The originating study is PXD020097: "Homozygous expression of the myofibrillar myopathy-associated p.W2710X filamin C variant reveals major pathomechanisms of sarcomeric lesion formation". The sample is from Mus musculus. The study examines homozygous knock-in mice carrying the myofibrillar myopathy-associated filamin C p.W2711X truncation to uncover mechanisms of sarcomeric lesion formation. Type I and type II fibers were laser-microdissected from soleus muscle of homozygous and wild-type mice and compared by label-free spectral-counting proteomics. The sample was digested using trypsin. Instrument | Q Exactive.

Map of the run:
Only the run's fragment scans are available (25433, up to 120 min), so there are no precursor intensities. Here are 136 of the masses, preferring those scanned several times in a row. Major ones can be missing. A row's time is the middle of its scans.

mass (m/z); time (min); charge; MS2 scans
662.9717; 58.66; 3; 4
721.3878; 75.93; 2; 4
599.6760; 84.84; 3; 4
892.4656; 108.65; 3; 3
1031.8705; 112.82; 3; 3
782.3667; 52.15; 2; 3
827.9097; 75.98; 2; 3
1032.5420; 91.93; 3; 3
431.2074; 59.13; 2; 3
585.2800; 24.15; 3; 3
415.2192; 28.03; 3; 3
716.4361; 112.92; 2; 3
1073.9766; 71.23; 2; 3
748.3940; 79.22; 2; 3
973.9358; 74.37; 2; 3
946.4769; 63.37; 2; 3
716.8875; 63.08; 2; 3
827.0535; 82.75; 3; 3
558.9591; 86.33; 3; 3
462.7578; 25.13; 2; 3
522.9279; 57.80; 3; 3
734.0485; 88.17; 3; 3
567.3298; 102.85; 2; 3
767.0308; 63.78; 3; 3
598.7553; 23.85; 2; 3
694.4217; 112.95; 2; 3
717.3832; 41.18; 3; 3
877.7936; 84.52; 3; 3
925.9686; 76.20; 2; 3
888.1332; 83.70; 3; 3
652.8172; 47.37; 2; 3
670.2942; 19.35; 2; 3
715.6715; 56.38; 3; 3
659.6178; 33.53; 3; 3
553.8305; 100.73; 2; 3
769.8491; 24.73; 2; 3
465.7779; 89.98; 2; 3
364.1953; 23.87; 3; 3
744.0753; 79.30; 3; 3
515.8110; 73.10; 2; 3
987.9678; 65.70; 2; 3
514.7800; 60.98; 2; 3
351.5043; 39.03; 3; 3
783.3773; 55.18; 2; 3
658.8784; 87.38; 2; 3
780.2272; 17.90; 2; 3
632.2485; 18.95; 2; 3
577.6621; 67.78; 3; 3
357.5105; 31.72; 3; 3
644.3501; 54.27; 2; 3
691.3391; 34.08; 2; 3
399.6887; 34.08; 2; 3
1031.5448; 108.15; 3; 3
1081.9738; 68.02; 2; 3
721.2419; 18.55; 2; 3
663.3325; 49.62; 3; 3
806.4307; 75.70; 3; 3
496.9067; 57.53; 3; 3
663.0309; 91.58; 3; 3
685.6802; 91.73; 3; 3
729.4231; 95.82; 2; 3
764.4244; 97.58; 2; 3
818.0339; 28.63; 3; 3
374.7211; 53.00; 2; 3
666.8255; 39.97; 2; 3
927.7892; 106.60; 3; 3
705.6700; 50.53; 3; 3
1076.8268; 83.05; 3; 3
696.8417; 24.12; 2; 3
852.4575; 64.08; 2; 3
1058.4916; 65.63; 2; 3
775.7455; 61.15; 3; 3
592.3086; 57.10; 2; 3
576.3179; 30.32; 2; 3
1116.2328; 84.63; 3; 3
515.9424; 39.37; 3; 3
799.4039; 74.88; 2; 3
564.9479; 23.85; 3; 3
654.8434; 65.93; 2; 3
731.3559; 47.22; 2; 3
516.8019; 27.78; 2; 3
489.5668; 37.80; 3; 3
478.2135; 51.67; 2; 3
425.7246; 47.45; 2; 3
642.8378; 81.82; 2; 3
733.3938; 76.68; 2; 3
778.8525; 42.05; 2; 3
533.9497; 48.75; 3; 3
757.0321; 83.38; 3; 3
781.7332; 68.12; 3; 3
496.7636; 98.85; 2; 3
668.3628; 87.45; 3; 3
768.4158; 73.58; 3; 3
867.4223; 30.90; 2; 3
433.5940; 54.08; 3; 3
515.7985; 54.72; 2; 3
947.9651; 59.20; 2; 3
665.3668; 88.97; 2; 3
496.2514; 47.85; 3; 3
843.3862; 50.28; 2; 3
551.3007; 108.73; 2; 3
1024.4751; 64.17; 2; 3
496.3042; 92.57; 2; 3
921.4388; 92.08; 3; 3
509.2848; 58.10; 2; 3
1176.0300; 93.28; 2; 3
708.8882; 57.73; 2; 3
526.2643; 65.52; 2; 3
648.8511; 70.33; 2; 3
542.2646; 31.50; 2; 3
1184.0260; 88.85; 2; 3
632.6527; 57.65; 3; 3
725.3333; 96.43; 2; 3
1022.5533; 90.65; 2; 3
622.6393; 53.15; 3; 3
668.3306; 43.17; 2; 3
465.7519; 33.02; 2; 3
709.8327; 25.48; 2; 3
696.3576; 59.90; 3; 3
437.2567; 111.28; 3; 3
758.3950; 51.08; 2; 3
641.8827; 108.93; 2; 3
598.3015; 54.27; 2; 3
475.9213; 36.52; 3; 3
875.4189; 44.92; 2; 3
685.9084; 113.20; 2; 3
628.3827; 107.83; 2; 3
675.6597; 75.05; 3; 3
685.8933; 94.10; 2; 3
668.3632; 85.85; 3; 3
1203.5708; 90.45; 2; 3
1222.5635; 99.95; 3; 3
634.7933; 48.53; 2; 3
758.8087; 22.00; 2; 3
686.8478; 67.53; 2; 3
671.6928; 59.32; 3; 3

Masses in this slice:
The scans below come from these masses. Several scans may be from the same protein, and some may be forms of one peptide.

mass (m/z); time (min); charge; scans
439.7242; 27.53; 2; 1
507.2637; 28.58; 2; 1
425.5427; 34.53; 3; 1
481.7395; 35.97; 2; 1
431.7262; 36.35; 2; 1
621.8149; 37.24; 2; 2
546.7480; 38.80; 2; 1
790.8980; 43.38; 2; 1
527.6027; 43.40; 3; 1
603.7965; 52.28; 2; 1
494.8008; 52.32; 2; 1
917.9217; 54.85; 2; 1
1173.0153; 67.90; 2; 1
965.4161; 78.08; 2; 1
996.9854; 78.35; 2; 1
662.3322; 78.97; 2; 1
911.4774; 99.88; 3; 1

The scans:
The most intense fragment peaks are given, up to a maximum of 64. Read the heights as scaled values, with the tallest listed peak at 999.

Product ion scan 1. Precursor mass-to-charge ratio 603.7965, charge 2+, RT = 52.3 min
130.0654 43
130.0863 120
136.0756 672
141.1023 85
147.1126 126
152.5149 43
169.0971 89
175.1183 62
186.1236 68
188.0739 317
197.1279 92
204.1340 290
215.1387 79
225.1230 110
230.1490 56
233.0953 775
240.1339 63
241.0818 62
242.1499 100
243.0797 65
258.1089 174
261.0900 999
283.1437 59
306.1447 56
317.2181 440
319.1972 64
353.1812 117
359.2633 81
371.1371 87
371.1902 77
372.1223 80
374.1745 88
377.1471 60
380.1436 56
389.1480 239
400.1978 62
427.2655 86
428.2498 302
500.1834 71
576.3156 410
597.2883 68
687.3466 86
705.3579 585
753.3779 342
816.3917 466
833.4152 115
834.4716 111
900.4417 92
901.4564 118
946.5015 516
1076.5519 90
Putative peptide: MELQEMQLK[Carbamidomethyl] [0.60]; alternatively something else [0.40]
Source protein: Tropomyosin beta chain (Tpm2, P58774), if the peptide is right
Ion assignments: y1 (204.1340), y2 (317.2181), y4 (576.3156), y5 (705.3579), y5^2 (353.1812), y6 (833.4152), y7 (946.5015), b2 (261.0900), b3 (374.1745), y1-H2O (186.1236), y3-H2O (427.2655), y3-NH3 (428.2498), y5-H2O (687.3466), y6-NH3 (816.3917), b2-H2O (243.0797), a2 (233.0953), int LQ (242.1499), int QE (258.1089), int QEM-H2O (371.1371), int ELQ (371.1902), int QEM (389.1480)

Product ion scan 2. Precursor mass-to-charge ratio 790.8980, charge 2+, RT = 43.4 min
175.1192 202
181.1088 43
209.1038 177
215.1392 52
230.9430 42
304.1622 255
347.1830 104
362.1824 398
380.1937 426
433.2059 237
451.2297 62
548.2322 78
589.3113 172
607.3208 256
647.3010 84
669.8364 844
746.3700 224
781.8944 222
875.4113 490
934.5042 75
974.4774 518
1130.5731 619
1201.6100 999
Putative peptide: ELHAK[Formyl]VEVVDEER [0.90]
Source protein: Troponin I, slow skeletal muscle (Tnni1, Q9WUZ5)
Ion assignments: y1 (175.1192), y2 (304.1622), y3 (433.2059), y4 (548.2322), y5 (647.3010), y6 (746.3700), y7 (875.4113), y8 (974.4774), y9 (1130.5731), y10 (1201.6100), y11^2 (669.8364), b3 (380.1937), b4 (451.2297), b5 (607.3208), b8 (934.5042), b3-H2O (362.1824), b5-H2O (589.3113), a2 (215.1392), p-H2O^2 (781.8944), int HA-CO (181.1088), int HA (209.1038)

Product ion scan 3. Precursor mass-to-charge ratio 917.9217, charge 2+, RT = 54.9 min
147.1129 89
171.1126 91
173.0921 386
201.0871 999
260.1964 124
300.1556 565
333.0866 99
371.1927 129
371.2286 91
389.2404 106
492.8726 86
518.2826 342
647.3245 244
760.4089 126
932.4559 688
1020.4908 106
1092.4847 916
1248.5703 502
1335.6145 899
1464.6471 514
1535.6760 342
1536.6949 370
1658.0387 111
Putative peptide: AEVAESK[Formyl]C[Carbamidomethyl]GDLEEELK [0.90]
Source protein: Tropomyosin beta chain (Tpm2, P58774)
Ion assignments: y1 (147.1129), y2 (260.1964), y3 (389.2404), y4 (518.2826), y5 (647.3245), y6 (760.4089), y8 (932.4559), y9 (1092.4847), y10 (1248.5703), y11 (1335.6145), y12 (1464.6471), y13 (1535.6760), b2 (201.0871), b3 (300.1556), b4 (371.1927), y3-H2O (371.2286), a2 (173.0921), int VA (171.1126), int C[Carbamidomethyl]GD (333.0866)

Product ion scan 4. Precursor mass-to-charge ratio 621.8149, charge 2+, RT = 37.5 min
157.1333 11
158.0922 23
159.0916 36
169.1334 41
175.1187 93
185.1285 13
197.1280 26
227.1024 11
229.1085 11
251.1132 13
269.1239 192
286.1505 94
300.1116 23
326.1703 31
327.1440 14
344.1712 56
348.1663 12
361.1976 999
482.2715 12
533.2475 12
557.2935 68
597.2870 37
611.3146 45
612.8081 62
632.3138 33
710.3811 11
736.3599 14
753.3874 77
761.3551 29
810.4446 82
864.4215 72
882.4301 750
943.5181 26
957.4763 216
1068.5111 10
Putative peptide: ERPVEVGDWR [0.99]
Source protein: Troponin I, slow skeletal muscle (Tnni1, Q9WUZ5)
Ion assignments: y1 (175.1187), y2 (361.1976), y4 (533.2475), y5 (632.3138), y6 (761.3551), y8 (957.4763), y9^2 (557.2935), b2 (286.1505), b4 (482.2715), b5 (611.3146), b6 (710.3811), b8 (882.4301), b9 (1068.5111), y1-NH3 (158.0922), y2-NH3 (344.1712), b2-NH3 (269.1239), b8-H2O (864.4215), p-H2O^2 (612.8081), int PV-CO (169.1334), int PV (197.1280), int PVE (326.1703), int PVEVGD (597.2870), imm(W) (159.0916)

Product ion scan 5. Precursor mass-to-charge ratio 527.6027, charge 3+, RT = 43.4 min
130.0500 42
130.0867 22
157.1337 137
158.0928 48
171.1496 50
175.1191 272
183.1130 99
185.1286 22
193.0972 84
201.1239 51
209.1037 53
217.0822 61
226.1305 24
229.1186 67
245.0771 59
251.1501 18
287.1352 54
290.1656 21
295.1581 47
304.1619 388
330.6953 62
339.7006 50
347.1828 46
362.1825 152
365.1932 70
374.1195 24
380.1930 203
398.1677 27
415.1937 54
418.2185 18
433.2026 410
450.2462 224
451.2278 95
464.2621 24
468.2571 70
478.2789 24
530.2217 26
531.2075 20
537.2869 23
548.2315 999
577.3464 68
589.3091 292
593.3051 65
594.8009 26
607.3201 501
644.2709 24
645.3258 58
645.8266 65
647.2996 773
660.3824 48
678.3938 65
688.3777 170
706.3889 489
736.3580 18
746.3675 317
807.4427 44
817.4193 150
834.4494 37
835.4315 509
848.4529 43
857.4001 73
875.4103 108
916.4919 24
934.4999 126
The same neutral mass as scan 2, in a different charge state and at about the same time. Recurring here: that scan's b8, y1, y2, y3, y4, y5, y6 and y7.
Putative peptide: ELHAK[Formyl]VEVVDEER [0.90]
Source protein: Troponin I, slow skeletal muscle (Tnni1, Q9WUZ5)
Ion assignments: y1 (175.1191), y2 (304.1619), y3 (433.2026), y4 (548.2315), y5 (647.2996), y6 (746.3675), y7 (875.4103), b3 (380.1930), b4 (451.2278), b5 (607.3201), b6 (706.3889), b7 (835.4315), b7^2 (418.2185), b8 (934.4999), y1-NH3 (158.0928), y2-NH3 (287.1352), y3-H2O (415.1937), y4-H2O (530.2217), y4-NH3 (531.2075), y7-H2O (857.4001), b3-H2O (362.1825), b5-H2O (589.3091), b5-H2O^2 (295.1581), b6-H2O (688.3777), b7-H2O (817.4193), b8-H2O (916.4919), a6 (678.3938), int VE-CO (201.1239), int HA (209.1037), int DE-CO (217.0822), int VE (229.1186), int DE (245.0771), int LH (251.1501), int HAK[Formyl] (365.1932), int DEE (374.1195), int HAK[Formyl]V (464.2621), int LHAK[Formyl] (478.2789)

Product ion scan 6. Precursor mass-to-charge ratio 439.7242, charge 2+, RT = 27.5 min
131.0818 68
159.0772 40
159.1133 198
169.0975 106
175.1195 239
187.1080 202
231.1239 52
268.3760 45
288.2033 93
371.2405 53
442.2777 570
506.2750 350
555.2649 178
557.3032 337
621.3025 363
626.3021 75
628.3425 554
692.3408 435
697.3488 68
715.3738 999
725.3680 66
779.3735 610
Putative peptide: VSADAM[Oxidation]LR [0.99]
Source protein: Troponin I, slow skeletal muscle (Tnni1, Q9WUZ5)
Ion assignments: y1 (175.1195), y2 (288.2033), y4 (506.2750), y5 (621.3025), y6 (692.3408), y7 (779.3735), b2 (187.1080), y3-CH4SO (371.2405), y4-CH4SO (442.2777), y5-CH4SO (557.3032), y6-CH4SO (628.3425), y7-CH4SO (715.3738), b2-H2O (169.0975), a2 (159.1133), int SA-CO (131.0818), int SA (159.0772)

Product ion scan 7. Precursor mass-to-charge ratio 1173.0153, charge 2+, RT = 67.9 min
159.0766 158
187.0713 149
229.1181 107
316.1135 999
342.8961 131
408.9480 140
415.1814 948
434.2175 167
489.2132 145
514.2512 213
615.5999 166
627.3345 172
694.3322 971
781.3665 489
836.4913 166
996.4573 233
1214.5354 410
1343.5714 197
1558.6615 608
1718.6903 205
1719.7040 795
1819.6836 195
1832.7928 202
Putative peptide: DAEVVLC[Carbamidomethyl]GGTESMSQSPYC[Carbamidomethyl]VR [0.99]
Source protein: 3-ketoacyl-CoA thiolase, mitochondrial (Acaa2, Q8BWT1)
Ion assignments: y3 (434.2175), y5 (694.3322), y6 (781.3665), y8 (996.4573), y10 (1214.5354), y11 (1343.5714), y14 (1558.6615), y15 (1718.6903), b2 (187.0713), b3 (316.1135), b4 (415.1814), b5 (514.2512), b6 (627.3345), a2 (159.0766), int EV (229.1181)

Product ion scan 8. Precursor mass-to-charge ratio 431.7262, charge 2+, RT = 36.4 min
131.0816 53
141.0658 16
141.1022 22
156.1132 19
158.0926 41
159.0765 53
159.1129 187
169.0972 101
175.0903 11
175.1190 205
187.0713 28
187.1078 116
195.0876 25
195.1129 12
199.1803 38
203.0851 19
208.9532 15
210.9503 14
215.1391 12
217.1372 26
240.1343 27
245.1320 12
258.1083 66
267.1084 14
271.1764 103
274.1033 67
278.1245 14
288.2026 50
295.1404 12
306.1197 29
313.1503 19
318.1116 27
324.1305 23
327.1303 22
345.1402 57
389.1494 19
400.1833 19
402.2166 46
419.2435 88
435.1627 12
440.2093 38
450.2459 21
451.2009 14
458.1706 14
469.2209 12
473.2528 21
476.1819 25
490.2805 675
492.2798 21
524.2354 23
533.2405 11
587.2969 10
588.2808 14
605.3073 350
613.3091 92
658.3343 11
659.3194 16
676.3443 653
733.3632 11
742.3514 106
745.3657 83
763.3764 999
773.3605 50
Against scan 6, the neutral mass is about 16.00 Da lighter. The peaks in common include scan 6's b2, y1 and y2. Moved by the same mass: that scan's y4 to 490.2805, y5 to 605.3073, y6 to 676.3443, y7 to 763.3764.
Putative peptide: VSADAMLR [0.99]
Source protein: Troponin I, slow skeletal muscle (Tnni1, Q9WUZ5)
Ion assignments: y1 (175.1190), y2 (288.2026), y3 (419.2435), y4 (490.2805), y5 (605.3073), y6 (676.3443), y7 (763.3764), b2 (187.1078), y1-NH3 (158.0926), y2-NH3 (271.1764), y3-NH3 (402.2166), y4-NH3 (473.2528), y5-H2O (587.2969), y5-NH3 (588.2808), y6-H2O (658.3343), y6-NH3 (659.3194), y7-H2O (745.3657), b2-H2O (169.0972), b3-H2O (240.1343), a2 (159.1129), int SA-CO (131.0816), int SA-H2O (141.0658), int SA (159.0765), int AM-CO (175.0903), int AD (187.0713), int AM (203.0851), int ML-CO (217.1372), int ML (245.1320), int ADA (258.1083), int SAD (274.1033), int DAM (318.1116), int SADA (345.1402), int ADAM (389.1494)

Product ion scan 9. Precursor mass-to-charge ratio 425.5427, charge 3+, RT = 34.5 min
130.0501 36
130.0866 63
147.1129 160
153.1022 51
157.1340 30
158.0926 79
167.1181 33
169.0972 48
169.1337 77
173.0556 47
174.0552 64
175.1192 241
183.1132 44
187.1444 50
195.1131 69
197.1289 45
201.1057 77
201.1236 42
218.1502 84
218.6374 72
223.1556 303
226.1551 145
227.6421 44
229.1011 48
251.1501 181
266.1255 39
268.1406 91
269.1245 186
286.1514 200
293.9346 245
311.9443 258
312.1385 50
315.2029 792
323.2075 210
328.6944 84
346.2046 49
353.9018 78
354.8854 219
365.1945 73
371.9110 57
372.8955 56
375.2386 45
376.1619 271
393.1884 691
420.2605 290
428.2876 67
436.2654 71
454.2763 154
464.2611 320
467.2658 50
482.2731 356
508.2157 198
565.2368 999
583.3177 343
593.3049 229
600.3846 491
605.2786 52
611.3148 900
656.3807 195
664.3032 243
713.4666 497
Compared with scan 4, this peptide measures about 31.99 Da heavier. Shared peaks include that scan's b2, b4, b5 and y1. Moved by the same mass: scan 4's y2 to 393.1884, y4 to 565.2368, y5 to 664.3032.
Putative peptide: ERPVEVGDW[Dioxidation]R [0.90]
Source protein: Troponin I, slow skeletal muscle (Tnni1, Q9WUZ5)
Ion assignments: y1 (175.1192), y2 (393.1884), y3 (508.2157), y4 (565.2368), y5 (664.3032), b2 (286.1514), b4 (482.2731), b5 (611.3148), y1-NH3 (158.0926), y2-NH3 (376.1619), b2-H2O (268.1406), b2-NH3 (269.1245), b3-H2O (365.1945), b4-H2O (464.2611), b5-H2O (593.3049), a4 (454.2763), a5 (583.3177), int PV-CO (169.1337), int GD (173.0556), int PV (197.1289)

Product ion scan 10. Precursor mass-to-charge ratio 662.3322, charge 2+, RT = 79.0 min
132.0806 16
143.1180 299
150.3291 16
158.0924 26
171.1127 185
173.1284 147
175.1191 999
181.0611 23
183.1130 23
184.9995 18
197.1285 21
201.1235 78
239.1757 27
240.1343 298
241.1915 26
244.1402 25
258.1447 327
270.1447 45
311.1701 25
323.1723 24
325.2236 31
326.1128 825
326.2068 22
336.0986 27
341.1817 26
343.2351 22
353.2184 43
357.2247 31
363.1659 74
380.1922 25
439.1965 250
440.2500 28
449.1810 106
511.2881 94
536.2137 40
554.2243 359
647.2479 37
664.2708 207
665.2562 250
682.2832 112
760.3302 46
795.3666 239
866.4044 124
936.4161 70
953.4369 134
Putative peptide: GLSLSALQDLC[Trioxidation]R [0.90]
Source protein: Troponin I, slow skeletal muscle (Tnni1, Q9WUZ5)
Ion assignments: y1 (175.1191), y2 (326.1128), y3 (439.1965), y4 (554.2243), y5 (682.2832), y6 (795.3666), y7 (866.4044), y8 (953.4369), b2 (171.1127), b3 (258.1447), y1-NH3 (158.0924), y4-H2O (536.2137), y5-H2O (664.2708), y5-NH3 (665.2562), y8-NH3 (936.4161), b3-H2O (240.1343), b4-H2O (353.2184), b5-H2O (440.2500), b6-H2O (511.2881), a2 (143.1180), int LS-CO (173.1284), int LS-H2O (183.1130), int LS (201.1235)

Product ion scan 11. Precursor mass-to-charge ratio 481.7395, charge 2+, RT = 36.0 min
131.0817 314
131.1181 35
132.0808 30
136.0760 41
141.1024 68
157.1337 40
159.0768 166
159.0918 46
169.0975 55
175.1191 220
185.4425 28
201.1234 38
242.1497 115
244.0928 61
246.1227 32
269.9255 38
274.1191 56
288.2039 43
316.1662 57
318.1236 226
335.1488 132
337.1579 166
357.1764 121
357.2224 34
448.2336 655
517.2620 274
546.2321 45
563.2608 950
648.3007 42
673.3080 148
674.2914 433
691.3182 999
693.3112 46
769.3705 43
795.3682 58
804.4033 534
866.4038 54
Putative peptide: SALQDLC[Carbamidomethyl]R [0.99]
Source protein: Troponin I, slow skeletal muscle (Tnni1, Q9WUZ5)
Ion assignments: y1 (175.1191), y2 (335.1488), y3 (448.2336), y4 (563.2608), y5 (691.3182), y6 (804.4033), b2 (159.0768), y2-NH3 (318.1236), y4-NH3 (546.2321), y5-H2O (673.3080), y5-NH3 (674.2914), y5-H2O^2 (337.1579), a2 (131.0817), int LQ (242.1497), int QD (244.0928), int LQD (357.1764)

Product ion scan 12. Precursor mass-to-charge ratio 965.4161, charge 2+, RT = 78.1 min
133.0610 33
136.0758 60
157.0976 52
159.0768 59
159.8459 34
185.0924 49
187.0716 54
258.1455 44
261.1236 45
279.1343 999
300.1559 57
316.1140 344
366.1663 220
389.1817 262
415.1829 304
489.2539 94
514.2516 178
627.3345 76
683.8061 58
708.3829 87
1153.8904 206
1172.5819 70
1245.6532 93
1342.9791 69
Compared with scan 7, the neutral mass is about 415.20 Da lighter. Recurring here: scan 7's b2, b3, b4, b5 and b6. Shifted by that mass: scan 7's y5 to 279.1343 (y2 here), y6 to 366.1663 (y3 here).
Putative peptide: DAEVVLC[Carbamidomethyl]GGTESMSQSPY [0.90]
Source protein: 3-ketoacyl-CoA thiolase, mitochondrial (Acaa2, Q8BWT1)
Ion assignments: y2 (279.1343), y3 (366.1663), b2 (187.0716), b3 (316.1140), b4 (415.1829), b5 (514.2516), b6 (627.3345), y2-H2O (261.1236), a2 (159.0768), int SP-CO (157.0976), int SP (185.0924), int AEV (300.1559), imm(Y) (136.0758)

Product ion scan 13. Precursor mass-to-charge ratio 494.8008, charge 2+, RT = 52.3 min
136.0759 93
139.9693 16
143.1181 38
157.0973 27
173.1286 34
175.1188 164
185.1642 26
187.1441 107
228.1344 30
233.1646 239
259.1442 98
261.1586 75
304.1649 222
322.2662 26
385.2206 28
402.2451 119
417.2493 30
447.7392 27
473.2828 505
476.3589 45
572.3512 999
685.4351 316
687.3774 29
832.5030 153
Putative peptide: GVFIVAAK[Formyl]R [0.90]
Source protein: 3-ketoacyl-CoA thiolase, mitochondrial (Acaa2, Q8BWT1)
Ion assignments: y1 (175.1188), y3 (402.2451), y4 (473.2828), y5 (572.3512), y6 (685.4351), y7 (832.5030), b2 (157.0973), b3 (304.1649), b4 (417.2493), y3-NH3 (385.2206), int AK[Formyl] (228.1344), int FI-CO (233.1646), int FI (261.1586)

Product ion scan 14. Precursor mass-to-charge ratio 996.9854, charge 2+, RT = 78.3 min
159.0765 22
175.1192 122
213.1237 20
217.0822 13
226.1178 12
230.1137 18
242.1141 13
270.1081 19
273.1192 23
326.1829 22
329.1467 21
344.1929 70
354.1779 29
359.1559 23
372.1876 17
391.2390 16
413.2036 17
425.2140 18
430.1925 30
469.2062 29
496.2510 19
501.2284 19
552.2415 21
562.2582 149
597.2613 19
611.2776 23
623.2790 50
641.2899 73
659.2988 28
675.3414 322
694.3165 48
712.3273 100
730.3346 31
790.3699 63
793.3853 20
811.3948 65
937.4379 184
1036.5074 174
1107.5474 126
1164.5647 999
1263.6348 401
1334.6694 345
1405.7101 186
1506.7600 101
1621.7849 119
Putative peptide: GTGGVDTAAVGAVFDISNADR [0.99]
Source protein: Creatine kinase M-type (Ckm, P07310)
Ion assignments: y1 (175.1192), y5 (562.2582), y6 (675.3414), y7 (790.3699), y8 (937.4379), y9 (1036.5074), y10 (1107.5474), y11 (1164.5647), y12 (1263.6348), y13 (1334.6694), y14 (1405.7101), y15 (1506.7600), y16 (1621.7849), y16^2 (811.3948), b2 (159.0765), b4 (273.1192), b5 (372.1876), b8 (659.2988), b9 (730.3346), b5-H2O (354.1779), b6-H2O (469.2062), b8-H2O (641.2899), b9-H2O (712.3273), a5 (344.1929), int DT (217.0822), int GGVD (329.1467), int DTAA (359.1559), int DISN (430.1925)

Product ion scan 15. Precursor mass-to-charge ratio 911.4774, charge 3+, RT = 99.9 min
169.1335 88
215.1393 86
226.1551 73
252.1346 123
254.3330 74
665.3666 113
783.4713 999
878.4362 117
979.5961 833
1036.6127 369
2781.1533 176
Putative peptide: VVGYFVSGC[Carbamidomethyl]DPTIMGIGPVPAINGALK [0.60]; alternatively something else [0.40]
Source protein: 3-ketoacyl-CoA thiolase, mitochondrial (Acaa2, Q8BWT1), if the peptide is right
Ion assignments: y8 (783.4713), y10 (979.5961), y11 (1036.6127), b6 (665.3666), int TI (215.1393)

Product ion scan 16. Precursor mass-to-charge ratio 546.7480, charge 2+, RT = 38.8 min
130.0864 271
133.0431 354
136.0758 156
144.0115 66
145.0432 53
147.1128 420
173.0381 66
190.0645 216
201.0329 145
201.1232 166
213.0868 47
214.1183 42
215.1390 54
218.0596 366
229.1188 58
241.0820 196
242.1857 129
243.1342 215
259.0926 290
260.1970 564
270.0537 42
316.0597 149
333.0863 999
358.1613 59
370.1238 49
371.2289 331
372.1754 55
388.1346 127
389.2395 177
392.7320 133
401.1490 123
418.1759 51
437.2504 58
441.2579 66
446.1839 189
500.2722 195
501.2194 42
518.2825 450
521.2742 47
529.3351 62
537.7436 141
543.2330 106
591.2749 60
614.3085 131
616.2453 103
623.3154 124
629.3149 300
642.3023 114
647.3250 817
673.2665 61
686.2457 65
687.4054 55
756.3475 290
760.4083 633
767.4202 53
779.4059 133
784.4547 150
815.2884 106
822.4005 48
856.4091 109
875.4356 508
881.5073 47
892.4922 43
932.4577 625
Compared with scan 3, this peptide measures about 742.35 Da lighter. The peaks in common include that scan's y1, y2, y3, y4, y5, y6 and y8.
Putative peptide: C[Carbamidomethyl]GDLEEELK [0.99]
Source protein: Tropomyosin beta chain (Tpm2, P58774) (or a close relative)
Ion assignments: y1 (147.1128), y2 (260.1970), y3 (389.2395), y4 (518.2825), y5 (647.3250), y6 (760.4083), y7 (875.4356), y8 (932.4577), b2 (218.0596), b3 (333.0863), y1-NH3 (130.0864), y2-H2O (242.1857), y3-H2O (371.2289), y4-H2O (500.2722), y5-H2O (629.3149), b6-H2O (686.2457), b7-H2O (815.2884), a1 (133.0431), a2 (190.0645), p-H2O^2 (537.7436), int DL-CO (201.1232), int LE-CO (215.1390), int DL (229.1188), int EE-H2O (241.0820), int LE (243.1342), int EE (259.0926), int DLE (358.1613), int EEE-H2O (370.1238), int LEE (372.1754), int EEE (388.1346), int LEEE (501.2194)
Probably co-isolated: C[Carbamidomethyl]REPVNPPSAPSVVK (3+), giving b3 (446.1839), y5 (529.3351), b4 (543.2330), b5 (642.3023), y7 (687.4054), b6 (756.3475), y8 (784.4547), y9 (881.5073)

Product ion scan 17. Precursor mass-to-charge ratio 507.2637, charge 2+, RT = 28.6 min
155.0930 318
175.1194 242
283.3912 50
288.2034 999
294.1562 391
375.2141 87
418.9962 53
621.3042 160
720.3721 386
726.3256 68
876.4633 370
Putative peptide: HK[Formyl]VSMDLR [0.90]
Source protein: Troponin I, slow skeletal muscle (Tnni1, Q9WUZ5)
Ion assignments: y1 (175.1194), y2 (288.2034), y5 (621.3042), y6 (720.3721), y7 (876.4633), b2 (294.1562), b6 (726.3256), b3-H2O (375.2141)

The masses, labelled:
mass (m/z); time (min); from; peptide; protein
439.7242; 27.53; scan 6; VSADAM[Oxidation]LR; Tnni1
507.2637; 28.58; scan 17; HK[Formyl]VSMDLR; Tnni1
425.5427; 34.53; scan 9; ERPVEVGDW[Dioxidation]R; Tnni1
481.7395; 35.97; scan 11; SALQDLC[Carbamidomethyl]R; Tnni1
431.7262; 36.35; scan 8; VSADAMLR; Tnni1
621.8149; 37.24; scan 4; ERPVEVGDWR; Tnni1
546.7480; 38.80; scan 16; C[Carbamidomethyl]GDLEEELK; Tpm2 (or a close relative)
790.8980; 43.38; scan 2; ELHAK[Formyl]VEVVDEER; Tnni1
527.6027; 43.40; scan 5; ELHAK[Formyl]VEVVDEER; Tnni1
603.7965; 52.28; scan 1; MELQEMQLK[Carbamidomethyl] (uncertain); Tpm2, if the peptide is right
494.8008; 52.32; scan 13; GVFIVAAK[Formyl]R; Acaa2
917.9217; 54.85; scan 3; AEVAESK[Formyl]C[Carbamidomethyl]GDLEEELK; Tpm2
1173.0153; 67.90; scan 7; DAEVVLC[Carbamidomethyl]GGTESMSQSPYC[Carbamidomethyl]VR; Acaa2
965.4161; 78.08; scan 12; DAEVVLC[Carbamidomethyl]GGTESMSQSPY; Acaa2
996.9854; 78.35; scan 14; GTGGVDTAAVGAVFDISNADR; Ckm
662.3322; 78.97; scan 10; GLSLSALQDLC[Trioxidation]R; Tnni1
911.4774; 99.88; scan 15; VVGYFVSGC[Carbamidomethyl]DPTIMGIGPVPAINGALK (uncertain); Acaa2, if the peptide is right

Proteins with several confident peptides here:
- Scans 2, 4, 5, 6, 8, 9, 10, 11 and 17: 6 peptides of Troponin I, slow skeletal muscle (Tnni1, Q9WUZ5). These scans cover residues 56-80, 118-125, 132-139 and 153-162 of its 187 residues.
- Scans 3 and 16: 2 peptides of Tropomyosin beta chain (Tpm2, P58774). These scans cover residues 183-198 of its 284 residues. 1 of the peptides could also come from a close relative. Scan 1 may belong here too.
- Scans 7, 12 and 13: 3 peptides of 3-ketoacyl-CoA thiolase, mitochondrial (Acaa2, Q8BWT1). These scans cover residues 6-14 and 110-130 of its 397 residues. Scan 15 may belong here too.